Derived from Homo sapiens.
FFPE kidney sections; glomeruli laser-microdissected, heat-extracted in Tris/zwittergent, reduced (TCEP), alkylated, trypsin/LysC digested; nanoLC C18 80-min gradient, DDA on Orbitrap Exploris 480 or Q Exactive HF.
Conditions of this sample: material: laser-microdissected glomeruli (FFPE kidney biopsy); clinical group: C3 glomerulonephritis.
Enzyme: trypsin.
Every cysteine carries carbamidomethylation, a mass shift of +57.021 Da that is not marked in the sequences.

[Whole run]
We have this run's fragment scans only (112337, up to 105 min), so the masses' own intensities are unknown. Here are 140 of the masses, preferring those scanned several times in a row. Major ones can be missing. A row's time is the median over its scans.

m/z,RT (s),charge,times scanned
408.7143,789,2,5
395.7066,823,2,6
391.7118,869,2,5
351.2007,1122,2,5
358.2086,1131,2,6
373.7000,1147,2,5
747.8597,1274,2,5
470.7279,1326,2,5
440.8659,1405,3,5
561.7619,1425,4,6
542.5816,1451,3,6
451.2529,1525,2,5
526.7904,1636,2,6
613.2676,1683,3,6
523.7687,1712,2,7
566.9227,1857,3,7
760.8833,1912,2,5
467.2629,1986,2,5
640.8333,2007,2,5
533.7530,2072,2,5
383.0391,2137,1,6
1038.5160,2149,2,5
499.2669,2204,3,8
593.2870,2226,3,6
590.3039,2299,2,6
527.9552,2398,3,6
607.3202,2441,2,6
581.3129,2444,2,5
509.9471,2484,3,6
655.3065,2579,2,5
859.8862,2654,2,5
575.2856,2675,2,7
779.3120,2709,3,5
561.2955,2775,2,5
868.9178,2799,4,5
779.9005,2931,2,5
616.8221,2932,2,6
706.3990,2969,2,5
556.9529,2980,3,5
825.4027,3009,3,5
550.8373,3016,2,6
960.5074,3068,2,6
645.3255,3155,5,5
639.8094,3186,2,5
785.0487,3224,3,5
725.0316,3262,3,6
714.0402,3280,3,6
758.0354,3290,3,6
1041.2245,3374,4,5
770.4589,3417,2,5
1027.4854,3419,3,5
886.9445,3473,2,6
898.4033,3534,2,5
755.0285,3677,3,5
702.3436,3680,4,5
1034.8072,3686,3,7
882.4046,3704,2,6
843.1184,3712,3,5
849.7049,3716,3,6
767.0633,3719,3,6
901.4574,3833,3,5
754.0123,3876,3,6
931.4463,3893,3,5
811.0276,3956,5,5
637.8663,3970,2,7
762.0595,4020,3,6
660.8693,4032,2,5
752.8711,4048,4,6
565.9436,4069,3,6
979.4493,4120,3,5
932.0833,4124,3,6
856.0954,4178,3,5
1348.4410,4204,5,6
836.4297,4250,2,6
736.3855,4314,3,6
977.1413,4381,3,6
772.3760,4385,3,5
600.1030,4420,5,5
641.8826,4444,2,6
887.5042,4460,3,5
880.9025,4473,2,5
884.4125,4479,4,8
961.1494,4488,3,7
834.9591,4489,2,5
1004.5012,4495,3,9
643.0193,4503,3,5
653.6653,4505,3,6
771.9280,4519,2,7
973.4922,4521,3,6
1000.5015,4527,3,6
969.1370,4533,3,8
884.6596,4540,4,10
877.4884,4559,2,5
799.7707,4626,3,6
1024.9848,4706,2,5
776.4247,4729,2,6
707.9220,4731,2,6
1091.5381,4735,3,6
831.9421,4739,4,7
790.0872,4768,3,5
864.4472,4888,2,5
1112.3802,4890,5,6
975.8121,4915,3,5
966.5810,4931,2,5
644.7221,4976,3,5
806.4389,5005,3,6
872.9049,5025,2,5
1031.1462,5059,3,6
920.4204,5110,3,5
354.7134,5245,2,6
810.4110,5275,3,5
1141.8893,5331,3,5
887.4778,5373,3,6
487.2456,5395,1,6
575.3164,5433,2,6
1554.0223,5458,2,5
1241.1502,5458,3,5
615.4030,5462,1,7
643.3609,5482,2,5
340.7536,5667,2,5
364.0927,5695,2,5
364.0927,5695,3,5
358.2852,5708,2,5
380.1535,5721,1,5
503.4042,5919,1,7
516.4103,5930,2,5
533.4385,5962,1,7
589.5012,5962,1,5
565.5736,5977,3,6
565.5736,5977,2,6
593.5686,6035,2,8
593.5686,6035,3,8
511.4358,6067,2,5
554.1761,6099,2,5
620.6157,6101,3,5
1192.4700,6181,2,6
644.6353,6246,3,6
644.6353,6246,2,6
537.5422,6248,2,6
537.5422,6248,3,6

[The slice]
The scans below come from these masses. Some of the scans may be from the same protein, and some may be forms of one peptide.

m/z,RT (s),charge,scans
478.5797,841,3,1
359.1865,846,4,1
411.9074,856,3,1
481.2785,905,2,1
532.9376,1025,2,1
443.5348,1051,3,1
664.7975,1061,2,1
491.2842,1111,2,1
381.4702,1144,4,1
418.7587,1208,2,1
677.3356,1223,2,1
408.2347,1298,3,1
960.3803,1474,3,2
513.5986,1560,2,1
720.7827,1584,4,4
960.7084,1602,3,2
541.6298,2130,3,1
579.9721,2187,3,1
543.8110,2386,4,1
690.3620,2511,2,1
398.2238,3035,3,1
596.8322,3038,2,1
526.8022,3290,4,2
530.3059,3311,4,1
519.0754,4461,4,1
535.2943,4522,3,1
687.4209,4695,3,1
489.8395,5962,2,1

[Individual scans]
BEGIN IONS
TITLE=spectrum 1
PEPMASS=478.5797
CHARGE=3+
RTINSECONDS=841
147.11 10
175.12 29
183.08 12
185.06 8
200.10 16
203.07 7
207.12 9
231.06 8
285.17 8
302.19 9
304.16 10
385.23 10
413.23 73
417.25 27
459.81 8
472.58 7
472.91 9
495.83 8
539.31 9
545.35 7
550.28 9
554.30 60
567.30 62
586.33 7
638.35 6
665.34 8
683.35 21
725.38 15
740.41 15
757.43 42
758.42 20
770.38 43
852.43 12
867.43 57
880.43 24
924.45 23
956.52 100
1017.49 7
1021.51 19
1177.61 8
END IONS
Ion assignments: y1 (175.12) | b3++ (207.12) | b2 (285.17) | y2 (304.16) | a3 (385.23) | b3 (413.23) | y3 (417.25) | p-H2O+++ (472.58) | p-NH3+++ (472.91) | a5 (539.31) | b5-NH3 (550.28) | y4 (554.30) | b5 (567.30) | y5-H2O (665.34) | y5 (683.35) | y6 (770.38) | a8 (852.43) | y7 (867.43) | b8 (880.43) | y8 (924.45) | b9 (1017.49) | y9 (1021.51)
Best match: RQQPGPSEHIER [very strong, 99%]

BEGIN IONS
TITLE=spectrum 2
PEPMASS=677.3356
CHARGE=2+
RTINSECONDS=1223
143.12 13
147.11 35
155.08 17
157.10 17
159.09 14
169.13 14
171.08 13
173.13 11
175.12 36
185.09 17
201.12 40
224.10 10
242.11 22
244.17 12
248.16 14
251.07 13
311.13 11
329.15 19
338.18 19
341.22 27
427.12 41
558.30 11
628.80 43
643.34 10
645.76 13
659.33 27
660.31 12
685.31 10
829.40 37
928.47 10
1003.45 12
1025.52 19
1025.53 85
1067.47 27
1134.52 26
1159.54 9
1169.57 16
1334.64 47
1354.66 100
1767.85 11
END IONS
Ion assignments: y1 (147.11) | a2 (157.10) | b2 (185.09) | b3-H2O (224.10) | b3 (242.11) | y2 (244.17) | b4-H2O (311.13) | b4 (329.15) | y3 (341.22) | y7 (643.34) | y9 (829.40) | y10 (928.47) | y11 (1025.53) | y13 (1169.57)
Best match: SPGSPVGEGTGSPPK [very strong, 99%]

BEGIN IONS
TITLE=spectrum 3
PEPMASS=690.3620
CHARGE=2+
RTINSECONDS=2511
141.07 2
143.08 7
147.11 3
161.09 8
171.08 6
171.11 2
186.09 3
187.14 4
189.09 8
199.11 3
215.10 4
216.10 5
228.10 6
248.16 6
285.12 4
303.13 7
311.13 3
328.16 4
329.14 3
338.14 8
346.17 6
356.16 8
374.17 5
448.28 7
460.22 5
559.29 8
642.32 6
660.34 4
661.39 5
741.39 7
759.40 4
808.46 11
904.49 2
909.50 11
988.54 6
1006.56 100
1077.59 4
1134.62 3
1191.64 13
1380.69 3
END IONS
Ion assignments: y1 (147.11) | a2 (161.09) | b2-H2O (171.08) | internal PT-CO (171.11) | internal GGA (186.09) | b2 (189.09) | internal PT (199.11) | internal TGG (216.10) | b3-H2O (228.10) | y2 (248.16) | b4-H2O (285.12) | b4 (303.13) | a5 (346.17) | b5-H2O (356.16) | b5 (374.17) | y4 (448.28) | internal PTFN (460.22) | internal PTFNV (559.29) | internal PTFNVT (660.34) | y6 (661.39) | y7 (808.46) | y8 (909.50) | y9-H2O (988.54) | y9 (1006.56) | y10 (1077.59) | y11 (1134.62) | y12 (1191.64)
Best match: STGGAPTFNVTVTK [very strong, 99%]

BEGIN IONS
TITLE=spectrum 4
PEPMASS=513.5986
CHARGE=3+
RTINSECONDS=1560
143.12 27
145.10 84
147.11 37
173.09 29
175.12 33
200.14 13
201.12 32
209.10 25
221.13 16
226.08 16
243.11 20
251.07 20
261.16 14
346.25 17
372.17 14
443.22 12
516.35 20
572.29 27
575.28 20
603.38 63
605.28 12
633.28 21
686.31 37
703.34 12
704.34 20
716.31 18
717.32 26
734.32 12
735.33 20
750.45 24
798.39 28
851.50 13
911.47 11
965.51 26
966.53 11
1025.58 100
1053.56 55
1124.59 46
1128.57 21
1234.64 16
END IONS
Ion assignments: a2 (145.10) | y1 (147.11) | b2 (173.09) | y3 (346.25) | y5 (516.35) | y6 (603.38) | y7 (750.45) | y8 (851.50) | y9 (966.53) | y10 (1053.56) | y11 (1124.59) | y12-H2O (1234.64)
Best match: TANQASDTFSGIGK(+14.02)K [moderate, 80%]; alternatively TANQASDTFSGIGKK(+14.02) [very weak, 10%]

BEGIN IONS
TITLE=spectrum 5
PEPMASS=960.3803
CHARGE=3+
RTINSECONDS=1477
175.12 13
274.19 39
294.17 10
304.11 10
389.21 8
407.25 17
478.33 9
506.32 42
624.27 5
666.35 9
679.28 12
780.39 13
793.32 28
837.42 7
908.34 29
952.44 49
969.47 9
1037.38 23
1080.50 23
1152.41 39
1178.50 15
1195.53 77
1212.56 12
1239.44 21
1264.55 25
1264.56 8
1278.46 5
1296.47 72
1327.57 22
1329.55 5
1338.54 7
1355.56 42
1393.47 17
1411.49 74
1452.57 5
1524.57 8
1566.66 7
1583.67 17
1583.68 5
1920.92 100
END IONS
Ion assignments: y1 (175.12) | y2 (274.19) | b2 (294.17) | y3 (389.21) | b3 (407.25) | a4 (478.33) | b4 (506.32) | b5 (666.35) | b6 (780.39) | y6 (793.32) | b7 (837.42) | y7 (908.34) | b8 (952.44) | y8 (1037.38) | b9 (1080.50) | y9 (1152.41) | b10-NH3 (1178.50) | b10 (1195.53) | y10 (1239.44) | y11-H2O (1278.46) | y11 (1296.47) | a11 (1327.57) | b11-NH3 (1338.54) | b11 (1355.56) | y12-H2O (1393.47) | y12 (1411.49) | y13 (1524.57) | b13 (1583.67)
Best match: RHLVCNGDQDCLDGSDEDDCEDVR [very strong, 99%]

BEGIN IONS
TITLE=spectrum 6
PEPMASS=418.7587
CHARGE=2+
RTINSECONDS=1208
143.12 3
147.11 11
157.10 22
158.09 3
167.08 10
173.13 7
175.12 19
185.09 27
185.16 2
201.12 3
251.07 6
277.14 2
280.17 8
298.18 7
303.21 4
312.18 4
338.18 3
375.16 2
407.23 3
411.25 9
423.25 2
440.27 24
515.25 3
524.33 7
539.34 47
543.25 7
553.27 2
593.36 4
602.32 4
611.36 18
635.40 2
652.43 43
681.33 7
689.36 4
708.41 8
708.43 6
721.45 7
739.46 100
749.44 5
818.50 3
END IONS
Ion assignments: a2 (157.10) | y1-NH3 (158.09) | b2-H2O (167.08) | y1 (175.12) | b2 (185.09) | b3-H2O (280.17) | b3 (298.18) | y2 (303.21) | y4 (539.34) | y5-NH3 (635.40) | y5 (652.43)
Best match: (+42.01)-AALHVKR [weak, 55%]; alternatively (+42.01)-AAHLVKR [very weak, 20%]

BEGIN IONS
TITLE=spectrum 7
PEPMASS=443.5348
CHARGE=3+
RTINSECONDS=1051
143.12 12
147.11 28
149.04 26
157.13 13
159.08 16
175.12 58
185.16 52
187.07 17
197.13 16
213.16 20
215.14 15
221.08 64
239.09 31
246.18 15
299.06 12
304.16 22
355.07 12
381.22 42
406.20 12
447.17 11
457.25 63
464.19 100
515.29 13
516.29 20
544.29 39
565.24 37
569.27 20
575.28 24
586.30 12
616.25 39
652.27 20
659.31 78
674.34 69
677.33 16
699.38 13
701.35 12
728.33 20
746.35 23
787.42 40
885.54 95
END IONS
Ion assignments: y1 (175.12) | a2 (215.14) | y2 (304.16) | b3-H2O (381.22) | y3-NH3 (447.17) | y3 (464.19) | b4-H2O (544.29) | y4 (565.24) | y5 (652.27) | b5-H2O (659.31) | b5 (677.33) | b6-H2O (746.35)
Best match: ELRYDSTCER [very strong, 99%]

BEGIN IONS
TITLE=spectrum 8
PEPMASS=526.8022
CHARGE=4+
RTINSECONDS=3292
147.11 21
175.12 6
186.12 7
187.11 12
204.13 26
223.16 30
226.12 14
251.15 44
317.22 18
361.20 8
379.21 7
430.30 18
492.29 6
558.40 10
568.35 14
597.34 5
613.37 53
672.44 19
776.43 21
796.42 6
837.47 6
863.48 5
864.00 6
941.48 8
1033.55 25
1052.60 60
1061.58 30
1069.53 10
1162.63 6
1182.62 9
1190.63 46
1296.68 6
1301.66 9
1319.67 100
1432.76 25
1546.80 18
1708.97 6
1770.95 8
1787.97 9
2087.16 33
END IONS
Ion assignments: y1 (147.11) | y2-H2O (186.12) | y2-NH3 (187.11) | y2 (204.13) | a2 (223.16) | b2 (251.15) | y3 (317.22) | b3-H2O (361.20) | b3 (379.21) | y4 (430.30) | b4 (492.29) | y5 (558.40) | y6 (672.44) | p++ (1052.60) | b9 (1061.58) | a10 (1162.63) | b10 (1190.63) | b11-H2O (1301.66) | b11 (1319.67) | b12 (1432.76) | b13 (1546.80) | y15-NH3 (1708.97) | b15-NH3 (1770.95) | b15 (1787.97)
Best match: HLQLAIRNDEELNKLLGK [very strong, 99%]

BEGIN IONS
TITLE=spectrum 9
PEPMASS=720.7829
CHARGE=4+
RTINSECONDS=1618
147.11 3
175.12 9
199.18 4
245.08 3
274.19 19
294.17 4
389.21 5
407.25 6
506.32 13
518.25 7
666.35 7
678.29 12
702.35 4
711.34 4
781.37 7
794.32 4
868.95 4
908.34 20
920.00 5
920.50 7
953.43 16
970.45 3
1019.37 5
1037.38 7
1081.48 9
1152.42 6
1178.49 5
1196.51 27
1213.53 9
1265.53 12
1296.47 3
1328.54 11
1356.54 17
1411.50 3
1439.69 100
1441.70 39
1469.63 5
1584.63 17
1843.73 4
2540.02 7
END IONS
Relative to scan 5, the neutral mass is about 0.98 Da heavier. Shared peaks include that scan's y1, y2, y3, y7, y8, y9, y11 and y12. Moved by the same mass: scan 5's b6 to 781.37, b8 to 953.43, b9 to 1081.48, b10 to 1196.51, b11 to 1356.54.
Ion assignments: y1 (175.12) | internal DE (245.08) | y2 (274.19) | b2 (294.17) | y3 (389.21) | b3 (407.25) | b4 (506.32) | y4 (518.25) | b5 (666.35) | y5 (678.29) | b6 (781.37) | y7 (908.34) | b8 (953.43) | y8-H2O (1019.37) | y8 (1037.38) | b9 (1081.48) | y9 (1152.42) | b10-H2O (1178.49) | b10 (1196.51) | y11 (1296.47) | a11 (1328.54) | b11 (1356.54) | y12 (1411.50) | b12 (1469.63) | b16 (1843.73)
Best match: RHLVCN(+0.98)GDQDCLDGSDEDDCEDVR [very strong, 99%]

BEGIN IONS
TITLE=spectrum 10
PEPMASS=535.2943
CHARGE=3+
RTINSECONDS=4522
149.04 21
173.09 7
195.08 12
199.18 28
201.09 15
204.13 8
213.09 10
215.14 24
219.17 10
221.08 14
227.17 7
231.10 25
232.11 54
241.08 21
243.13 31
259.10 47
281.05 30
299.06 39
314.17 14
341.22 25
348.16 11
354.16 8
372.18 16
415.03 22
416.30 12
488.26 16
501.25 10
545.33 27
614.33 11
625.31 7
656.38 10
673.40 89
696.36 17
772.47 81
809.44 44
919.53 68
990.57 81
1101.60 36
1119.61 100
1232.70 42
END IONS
Ion assignments: internal EA-CO (173.09) | internal II-CO (199.18) | internal EA (201.09) | internal EI-CO (215.14) | internal II (227.17) | a2 (231.10) | b2-H2O (241.08) | internal EI (243.13) | internal IEA (314.17) | internal EAF (348.16) | b3-H2O (354.16) | b3 (372.18) | y3 (416.30) | y5-NH3 (656.38) | y5 (673.40) | y6 (772.47) | y7 (919.53) | y8 (990.57) | y9-H2O (1101.60) | y9 (1119.61) | y10 (1232.70)
Best match: EEIIEAFVQELRK [very strong, 99%]

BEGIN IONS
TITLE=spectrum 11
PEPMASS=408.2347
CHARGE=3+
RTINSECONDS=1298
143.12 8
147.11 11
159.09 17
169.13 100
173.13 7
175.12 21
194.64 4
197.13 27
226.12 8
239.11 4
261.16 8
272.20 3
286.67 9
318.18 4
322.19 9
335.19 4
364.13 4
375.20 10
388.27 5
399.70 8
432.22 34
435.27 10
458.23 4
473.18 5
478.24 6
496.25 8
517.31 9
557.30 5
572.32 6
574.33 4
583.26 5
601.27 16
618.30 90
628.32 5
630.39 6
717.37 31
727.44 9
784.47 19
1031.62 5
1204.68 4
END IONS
Ion assignments: y1 (175.12) | y3++ (194.64) | b2 (239.11) | y3 (388.27) | b5-H2O (478.24) | b5 (496.25) | y4 (517.31) | y5 (630.39) | y6 (727.44) | y7 (784.47)
Best match: HTSLGPLEAK(+14.02)R [strong, 90%]

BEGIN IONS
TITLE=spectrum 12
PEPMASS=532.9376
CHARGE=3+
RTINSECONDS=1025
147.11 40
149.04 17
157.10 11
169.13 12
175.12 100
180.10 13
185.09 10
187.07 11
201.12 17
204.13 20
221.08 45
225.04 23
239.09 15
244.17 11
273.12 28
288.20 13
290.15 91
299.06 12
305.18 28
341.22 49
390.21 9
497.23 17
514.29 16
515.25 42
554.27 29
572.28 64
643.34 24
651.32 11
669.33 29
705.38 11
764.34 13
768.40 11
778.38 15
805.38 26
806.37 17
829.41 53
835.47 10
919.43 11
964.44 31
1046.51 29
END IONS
Against scan 2, this peptide measures about 243.13 Da heavier. Shared peaks include that scan's y1, y2, y3, y7 and y9. Moved by the same mass: that scan's b4 to 572.28 (b6 here).
Ion assignments: y1 (147.11) | y2 (244.17) | y3 (341.22) | b6-H2O (554.27) | b6 (572.28) | y7 (643.34) | b7-H2O (651.32) | b7 (669.33) | b8 (768.40) | y9 (829.41)
Best match: SRSPGSPVGEGTGSPPK [strong, 90%]

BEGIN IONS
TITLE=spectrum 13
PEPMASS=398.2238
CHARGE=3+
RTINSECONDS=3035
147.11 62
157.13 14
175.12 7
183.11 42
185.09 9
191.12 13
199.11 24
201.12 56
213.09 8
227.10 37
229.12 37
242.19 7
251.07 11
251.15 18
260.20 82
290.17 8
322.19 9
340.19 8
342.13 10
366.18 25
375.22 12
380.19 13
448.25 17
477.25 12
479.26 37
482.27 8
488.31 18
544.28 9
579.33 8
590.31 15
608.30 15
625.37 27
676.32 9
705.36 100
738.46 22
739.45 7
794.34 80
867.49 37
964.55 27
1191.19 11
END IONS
Ion assignments: y1 (147.11) | internal DP-CO (185.09) | internal PE-CO (199.11) | a2 (201.12) | internal DP (213.09) | internal PE (227.10) | b2 (229.12) | y2-H2O (242.19) | internal LH (251.15) | y2 (260.20) | y8+++ (322.19) | internal PEL (340.19) | internal DPE (342.13) | internal HLD (366.18) | y3 (375.22) | internal ELH (380.19) | internal PELH (477.25) | internal LHLD (479.26) | y4 (488.31) | y5 (625.37) | b6 (705.36) | y6 (738.46) | y7 (867.49) | y8 (964.55)
Best match: LDPELHLDIK [very strong, 99%]

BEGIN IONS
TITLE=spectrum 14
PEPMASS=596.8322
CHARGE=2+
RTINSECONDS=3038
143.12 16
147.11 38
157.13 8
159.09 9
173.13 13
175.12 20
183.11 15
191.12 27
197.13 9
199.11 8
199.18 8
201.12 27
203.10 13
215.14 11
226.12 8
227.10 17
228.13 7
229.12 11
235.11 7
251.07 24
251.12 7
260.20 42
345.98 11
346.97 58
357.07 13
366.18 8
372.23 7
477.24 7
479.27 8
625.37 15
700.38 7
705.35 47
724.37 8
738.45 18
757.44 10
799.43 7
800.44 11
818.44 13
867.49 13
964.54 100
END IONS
The same neutral mass as scan 13, at another charge and at about the same time. Recurring here: scan 13's b2, b6, y1, y2, y5, y6, y7 and y8.
Ion assignments: y1 (147.11) | internal PE-CO (199.11) | a2 (201.12) | internal PE (227.10) | b2 (229.12) | y2 (260.20) | internal HLD (366.18) | internal PELH (477.24) | y5 (625.37) | b6 (705.35) | y6 (738.45) | b7 (818.44) | y7 (867.49) | y8 (964.54)
Best match: LDPELHLDIK [very strong, 99%]

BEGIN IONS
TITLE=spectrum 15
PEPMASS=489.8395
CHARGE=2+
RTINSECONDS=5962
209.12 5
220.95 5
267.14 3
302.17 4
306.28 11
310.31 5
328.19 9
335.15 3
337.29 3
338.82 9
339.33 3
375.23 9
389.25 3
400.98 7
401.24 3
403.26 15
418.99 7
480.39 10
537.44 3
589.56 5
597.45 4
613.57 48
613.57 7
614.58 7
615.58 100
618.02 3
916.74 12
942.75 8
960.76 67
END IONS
Ion assignments: no ion series assigned
Best match: none found

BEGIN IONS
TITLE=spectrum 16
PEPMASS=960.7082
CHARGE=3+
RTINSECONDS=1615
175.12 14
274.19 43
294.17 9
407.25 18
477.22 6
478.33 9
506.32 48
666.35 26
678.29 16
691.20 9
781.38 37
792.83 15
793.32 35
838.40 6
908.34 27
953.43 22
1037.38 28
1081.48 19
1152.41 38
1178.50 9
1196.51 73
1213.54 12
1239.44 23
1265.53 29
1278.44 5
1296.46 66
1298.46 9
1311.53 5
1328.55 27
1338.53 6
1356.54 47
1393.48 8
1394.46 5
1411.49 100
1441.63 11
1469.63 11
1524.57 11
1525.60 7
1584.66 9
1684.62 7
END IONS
Same neutral mass as scan 9, at another charge and at about the same time. The peaks in common include that scan's y1, y2, y5, y7, y8, y9, y11 and y12.
Ion assignments: y1 (175.12) | y2 (274.19) | b2 (294.17) | b3 (407.25) | b8++ (477.22) | a4 (478.33) | b4 (506.32) | b5 (666.35) | y5 (678.29) | b6 (781.38) | b13++ (792.83) | y6 (793.32) | b7 (838.40) | y7 (908.34) | b8 (953.43) | y8 (1037.38) | b9 (1081.48) | y9 (1152.41) | b10-H2O (1178.50) | b10 (1196.51) | y10 (1239.44) | y11 (1296.46) | a11 (1328.55) | b11-H2O (1338.53) | b11 (1356.54) | y12-H2O (1393.48) | y12-NH3 (1394.46) | y12 (1411.49) | a12 (1441.63) | b12 (1469.63) | y13 (1524.57) | b13 (1584.66) | y14 (1684.62)
Best match: RHLVCN(+0.98)GDQDCLDGSDEDDCEDVR [very strong, 98%]

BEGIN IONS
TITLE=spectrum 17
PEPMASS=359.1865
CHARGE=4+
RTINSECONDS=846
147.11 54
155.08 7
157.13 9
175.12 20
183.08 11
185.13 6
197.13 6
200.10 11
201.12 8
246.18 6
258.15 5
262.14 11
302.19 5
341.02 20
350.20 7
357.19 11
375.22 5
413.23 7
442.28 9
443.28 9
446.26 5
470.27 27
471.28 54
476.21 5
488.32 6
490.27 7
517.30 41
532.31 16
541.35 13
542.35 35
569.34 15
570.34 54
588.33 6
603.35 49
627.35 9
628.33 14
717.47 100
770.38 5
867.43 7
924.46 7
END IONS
The same neutral mass as scan 1, in a different charge state and at about the same time. Shared peaks include that scan's b3, y1, y6, y7 and y8.
Ion assignments: y1 (175.12) | b3 (413.23) | y6 (770.38) | y7 (867.43) | y8 (924.46)
Best match: RQQPGPSEHIER [strong, 90%]

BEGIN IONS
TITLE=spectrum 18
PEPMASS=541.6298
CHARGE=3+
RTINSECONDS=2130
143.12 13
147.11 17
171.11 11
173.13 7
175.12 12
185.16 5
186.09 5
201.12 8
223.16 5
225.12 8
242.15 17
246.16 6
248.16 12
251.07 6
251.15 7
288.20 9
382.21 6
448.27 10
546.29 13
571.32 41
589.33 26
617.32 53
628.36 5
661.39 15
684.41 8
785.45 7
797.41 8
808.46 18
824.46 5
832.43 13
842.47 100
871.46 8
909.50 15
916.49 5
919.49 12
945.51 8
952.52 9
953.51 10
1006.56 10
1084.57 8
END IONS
Relative to scan 3, the neutral mass is about 243.16 Da heavier. Recurring here: scan 3's y1, y2, y4, y6, y7, y8 and y9. Shifted by that mass: scan 3's b4 to 546.29 (b6 here), b5 to 617.32 (b7 here).
Ion assignments: y1 (147.11) | internal GGA (186.09) | y2 (248.16) | y4 (448.27) | b6 (546.29) | a7 (589.33) | b7 (617.32) | y6 (661.39) | b9-H2O (797.41) | y7 (808.46) | y8 (909.50) | y9 (1006.56)
Best match: TK(+14.02)STGGAPTFNVTVTK [moderate, 80%]

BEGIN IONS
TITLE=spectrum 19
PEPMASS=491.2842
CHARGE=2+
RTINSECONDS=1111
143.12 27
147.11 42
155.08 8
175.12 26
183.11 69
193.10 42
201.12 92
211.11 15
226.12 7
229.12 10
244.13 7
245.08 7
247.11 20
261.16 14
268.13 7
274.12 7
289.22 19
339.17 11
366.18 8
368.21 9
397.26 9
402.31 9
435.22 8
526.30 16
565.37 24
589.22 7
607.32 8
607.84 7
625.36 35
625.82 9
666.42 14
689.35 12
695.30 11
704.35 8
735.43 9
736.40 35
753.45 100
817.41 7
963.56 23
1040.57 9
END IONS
Ion assignments: y1 (147.11) | a2 (201.12) | b2-H2O (211.11) | b2 (229.12) | y2 (289.22) | y3 (402.31) | y4 (565.37) | y5 (666.42) | y6-H2O (735.43) | y6 (753.45)
Best match: EVSTYIK(+14.02)K [strong, 85%]

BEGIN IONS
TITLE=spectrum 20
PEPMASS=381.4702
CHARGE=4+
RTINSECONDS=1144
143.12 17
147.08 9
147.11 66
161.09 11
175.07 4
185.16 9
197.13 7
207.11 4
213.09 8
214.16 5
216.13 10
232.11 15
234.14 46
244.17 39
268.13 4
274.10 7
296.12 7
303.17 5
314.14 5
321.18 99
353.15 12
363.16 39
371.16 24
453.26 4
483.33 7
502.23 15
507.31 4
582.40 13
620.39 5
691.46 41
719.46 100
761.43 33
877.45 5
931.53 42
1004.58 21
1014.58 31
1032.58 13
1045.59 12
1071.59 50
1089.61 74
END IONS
Ion assignments: no ion series assigned
Best match: unassigned

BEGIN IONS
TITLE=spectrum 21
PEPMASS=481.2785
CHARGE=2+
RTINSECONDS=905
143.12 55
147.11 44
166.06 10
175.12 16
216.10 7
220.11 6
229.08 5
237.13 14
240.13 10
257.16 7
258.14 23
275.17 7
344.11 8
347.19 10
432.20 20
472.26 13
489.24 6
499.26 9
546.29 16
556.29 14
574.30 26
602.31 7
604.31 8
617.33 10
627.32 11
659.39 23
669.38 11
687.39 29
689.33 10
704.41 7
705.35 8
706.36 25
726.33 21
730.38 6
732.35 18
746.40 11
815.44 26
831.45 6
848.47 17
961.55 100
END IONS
Ion assignments: y1 (147.11) | y2-NH3 (258.14) | y2 (275.17) | b5-H2O (556.29) | b5 (574.30) | a6 (659.39) | b6-H2O (669.38) | b6 (687.39) | b7 (815.44) | p (961.55)
Best match: SKMNIIQK [weak, 40%]

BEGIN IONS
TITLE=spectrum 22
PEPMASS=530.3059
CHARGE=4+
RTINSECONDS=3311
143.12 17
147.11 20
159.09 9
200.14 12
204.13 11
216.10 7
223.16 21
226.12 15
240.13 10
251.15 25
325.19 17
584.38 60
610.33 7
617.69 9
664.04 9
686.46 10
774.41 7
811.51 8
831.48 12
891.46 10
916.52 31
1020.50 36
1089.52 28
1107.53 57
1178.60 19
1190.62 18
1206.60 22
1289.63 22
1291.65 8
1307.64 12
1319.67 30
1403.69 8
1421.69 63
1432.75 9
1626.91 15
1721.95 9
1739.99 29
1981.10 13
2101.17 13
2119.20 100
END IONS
Ion assignments: y1 (147.11) | y2 (204.13) | a2 (223.16) | b2 (251.15) | y6 (686.46) | b10 (1190.62) | b11 (1319.67) | b12 (1432.75) | y14 (1626.91) | y15 (1739.99)
Best match: HLQLAIRNDEELNK(+14.02)LLGK [very weak, 35%]

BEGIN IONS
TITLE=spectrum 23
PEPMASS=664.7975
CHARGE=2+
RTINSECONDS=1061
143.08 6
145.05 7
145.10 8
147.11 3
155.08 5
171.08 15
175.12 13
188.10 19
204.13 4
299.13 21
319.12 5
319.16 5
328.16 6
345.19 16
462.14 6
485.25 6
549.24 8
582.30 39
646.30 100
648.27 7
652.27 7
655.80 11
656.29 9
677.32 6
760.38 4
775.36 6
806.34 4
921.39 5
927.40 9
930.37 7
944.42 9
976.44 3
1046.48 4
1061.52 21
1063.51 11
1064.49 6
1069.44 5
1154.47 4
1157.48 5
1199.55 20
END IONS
The same neutral mass as scan 7, at another charge and at about the same time. Shared peaks include scan 7's b5, y1 and y5.
Ion assignments: y1 (175.12) | y5 (652.27) | p-H2O++ (655.80) | p-NH3++ (656.29) | b5 (677.32) | y7 (930.37) | y8-NH3 (1069.44) | b9 (1154.47) | y9 (1199.55)
Best match: ELRYDSTCER [strong, 90%]

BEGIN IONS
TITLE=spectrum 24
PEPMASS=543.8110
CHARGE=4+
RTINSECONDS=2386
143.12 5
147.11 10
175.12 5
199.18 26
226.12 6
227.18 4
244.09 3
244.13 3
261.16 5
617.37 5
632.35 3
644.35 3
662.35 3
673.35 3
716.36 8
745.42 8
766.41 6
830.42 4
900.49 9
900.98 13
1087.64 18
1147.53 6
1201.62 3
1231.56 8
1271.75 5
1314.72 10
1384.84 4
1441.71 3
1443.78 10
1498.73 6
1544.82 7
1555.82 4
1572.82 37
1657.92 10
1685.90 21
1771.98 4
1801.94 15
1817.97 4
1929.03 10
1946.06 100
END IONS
Ion assignments: y1 (147.11) | a2 (199.18) | b2 (227.18) | y2-NH3 (244.13) | y2 (261.16) | y10 (1201.62) | y16-NH3 (1929.03) | y16 (1946.06)
Best match: IIPRHLQLAIRNDEELNK [strong, 90%]

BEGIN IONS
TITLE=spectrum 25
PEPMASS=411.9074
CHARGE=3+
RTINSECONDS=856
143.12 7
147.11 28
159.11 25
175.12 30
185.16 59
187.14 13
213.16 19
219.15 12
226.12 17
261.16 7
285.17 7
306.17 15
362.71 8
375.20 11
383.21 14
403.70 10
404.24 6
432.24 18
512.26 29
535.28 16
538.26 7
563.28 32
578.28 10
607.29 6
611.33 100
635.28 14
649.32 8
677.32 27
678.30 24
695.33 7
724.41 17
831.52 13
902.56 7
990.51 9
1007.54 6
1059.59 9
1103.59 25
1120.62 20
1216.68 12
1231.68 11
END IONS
Ion assignments: y1 (175.12) | y3 (375.20) | y4 (538.26) | y5-NH3 (635.28) | y8-NH3 (990.51) | y8 (1007.54) | b9 (1059.59) | y9-NH3 (1103.59) | y9 (1120.62)
Best match: LLRK(+14.02)GNYAER [moderate, 75%]; alternatively LLR(+14.02)KGNYAER [very weak, 10%]

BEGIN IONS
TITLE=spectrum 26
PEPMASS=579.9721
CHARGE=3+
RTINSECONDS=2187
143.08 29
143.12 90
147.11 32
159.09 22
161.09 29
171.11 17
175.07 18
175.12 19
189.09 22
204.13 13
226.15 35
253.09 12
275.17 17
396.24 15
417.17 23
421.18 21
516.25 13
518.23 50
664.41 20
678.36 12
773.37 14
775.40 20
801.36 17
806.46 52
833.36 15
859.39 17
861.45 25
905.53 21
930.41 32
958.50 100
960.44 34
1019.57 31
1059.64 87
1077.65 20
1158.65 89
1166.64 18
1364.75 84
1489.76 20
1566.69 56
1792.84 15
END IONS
Ion assignments: y1 (147.11) | a2 (161.09) | b2 (189.09) | y15++ (775.40) | y7 (806.46) | y8 (905.53) | y9 (1019.57) | y10 (1166.64) | y12 (1364.75)
Best match: STGGAPTFNVTVTK(+14.02)TDK [very weak, 30%]

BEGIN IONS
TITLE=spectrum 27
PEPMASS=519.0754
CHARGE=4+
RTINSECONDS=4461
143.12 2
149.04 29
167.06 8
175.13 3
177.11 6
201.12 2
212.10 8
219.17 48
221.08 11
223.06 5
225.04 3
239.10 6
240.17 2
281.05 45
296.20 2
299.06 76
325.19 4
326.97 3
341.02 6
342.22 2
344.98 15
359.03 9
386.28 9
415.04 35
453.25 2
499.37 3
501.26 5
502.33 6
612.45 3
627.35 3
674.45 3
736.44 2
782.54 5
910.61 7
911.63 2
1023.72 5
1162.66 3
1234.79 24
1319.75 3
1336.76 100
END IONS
Ion assignments: b2 (201.12) | b3-H2O (296.20) | y3 (386.28) | y4 (499.37) | y5 (612.45) | b7 (627.35) | y12++ (674.45) | y7 (782.54) | y8 (910.61) | y11 (1234.79)
Best match: VTIAQGGVLPNIQAVLLPK(+14.02)K [very weak, 30%]; alternatively VTIAQGGVLPNIQAVLLPKK(+14.02) [very weak, 5%]

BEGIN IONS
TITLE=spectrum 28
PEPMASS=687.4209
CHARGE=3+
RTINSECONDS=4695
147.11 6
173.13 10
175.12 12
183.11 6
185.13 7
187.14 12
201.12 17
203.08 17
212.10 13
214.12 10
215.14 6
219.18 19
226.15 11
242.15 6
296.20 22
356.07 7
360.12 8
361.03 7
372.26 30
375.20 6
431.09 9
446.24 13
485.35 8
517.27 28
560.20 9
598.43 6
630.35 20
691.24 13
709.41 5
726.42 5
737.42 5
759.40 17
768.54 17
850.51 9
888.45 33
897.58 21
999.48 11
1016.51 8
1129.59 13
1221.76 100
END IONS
Ion assignments: y1 (147.11) | a2 (173.13) | b2-H2O (183.11) | internal IA (185.13) | internal TI-CO (187.14) | b2 (201.12) | internal PN (212.10) | internal GGV (214.12) | internal TI (215.14) | internal PK (226.15) | b3-H2O (296.20) | y3 (372.26) | y4 (485.35) | y5 (598.43) | b8 (726.42) | y7 (768.54) | y8 (897.58) | y11 (1221.76)
Best match: VTIAQGGVLPNIQ(+0.98)AVLLPKK [strong, 85%]

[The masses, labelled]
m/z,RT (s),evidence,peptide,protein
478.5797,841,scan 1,RQQPGPSEHIER,VASP
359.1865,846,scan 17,RQQPGPSEHIER,VASP
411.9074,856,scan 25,LLRK(+14.02)GNYAER (site uncertain),H2AC18 (or a close relative)
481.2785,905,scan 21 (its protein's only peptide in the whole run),SKMNIIQK (only a guess),"RGSL1, if the peptide is right (rests on one peptide)"
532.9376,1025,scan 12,SRSPGSPVGEGTGSPPK,ADD1
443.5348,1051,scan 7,ELRYDSTCER,C8A
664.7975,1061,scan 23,ELRYDSTCER,C8A
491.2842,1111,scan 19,EVSTYIK(+14.02)K,EEF1A1 (or a close relative)
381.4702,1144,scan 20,unlabelled,-
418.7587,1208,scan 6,(+42.01)-AALHVKR (uncertain),-
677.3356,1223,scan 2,SPGSPVGEGTGSPPK,ADD1
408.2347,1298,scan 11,HTSLGPLEAK(+14.02)R,C8A
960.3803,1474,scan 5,RHLVCNGDQDCLDGSDEDDCEDVR,C8A
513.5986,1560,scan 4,TANQASDTFSGIGK(+14.02)K (site uncertain),ADIRF
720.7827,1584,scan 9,RHLVCN(+0.98)GDQDCLDGSDEDDCEDVR,C8A
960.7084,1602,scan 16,RHLVCN(+0.98)GDQDCLDGSDEDDCEDVR,C8A
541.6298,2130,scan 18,TK(+14.02)STGGAPTFNVTVTK (uncertain),"PFN1, if the peptide is right"
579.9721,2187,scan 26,STGGAPTFNVTVTK(+14.02)TDK (only a guess),"PFN1, if the peptide is right"
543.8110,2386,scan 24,IIPRHLQLAIRNDEELNK,H2AC18 (or a close relative)
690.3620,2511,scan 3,STGGAPTFNVTVTK,PFN1
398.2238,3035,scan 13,LDPELHLDIK,ILF2
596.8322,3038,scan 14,LDPELHLDIK,ILF2
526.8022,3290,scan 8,HLQLAIRNDEELNKLLGK,H2AC18 (or a close relative)
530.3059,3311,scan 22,HLQLAIRNDEELNK(+14.02)LLGK (only a guess),"H2AC18 (or a close relative), if the peptide is right"
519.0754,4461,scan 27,VTIAQGGVLPNIQAVLLPK(+14.02)K (only a guess),"H2AC18 (or a close relative), if the peptide is right"
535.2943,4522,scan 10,EEIIEAFVQELRK,VASP
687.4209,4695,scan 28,VTIAQGGVLPNIQ(+0.98)AVLLPKK,H2AC18 (or a close relative)
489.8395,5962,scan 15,unlabelled,-

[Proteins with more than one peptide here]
- Scans 1, 10 and 17: 2 peptides of Vasodilator-stimulated phosphoprotein (VASP, P50552). These scans cover residues 143-154 and 364-376 of its 380 residues.
- Scans 2 and 12: 2 peptides of Alpha-adducin (ADD1, P35611). These scans cover residues 353-369 of its 737 residues.
- Scans 5, 7, 9, 11, 16 and 23: 3 peptides of Complement component C8 alpha chain (C8A, P07357). These scans cover residues 111-134, 187-196 and 470-480 of its 584 residues.
- Scans 8, 24, 25 and 28: 4 peptides of Histone H2A type 2-A (H2AC18, Q6FI13). These scans cover residues 34-43 and 79-120 of its 130 residues. Each could also come from a close relative. Scans 22 and 27 may belong here too.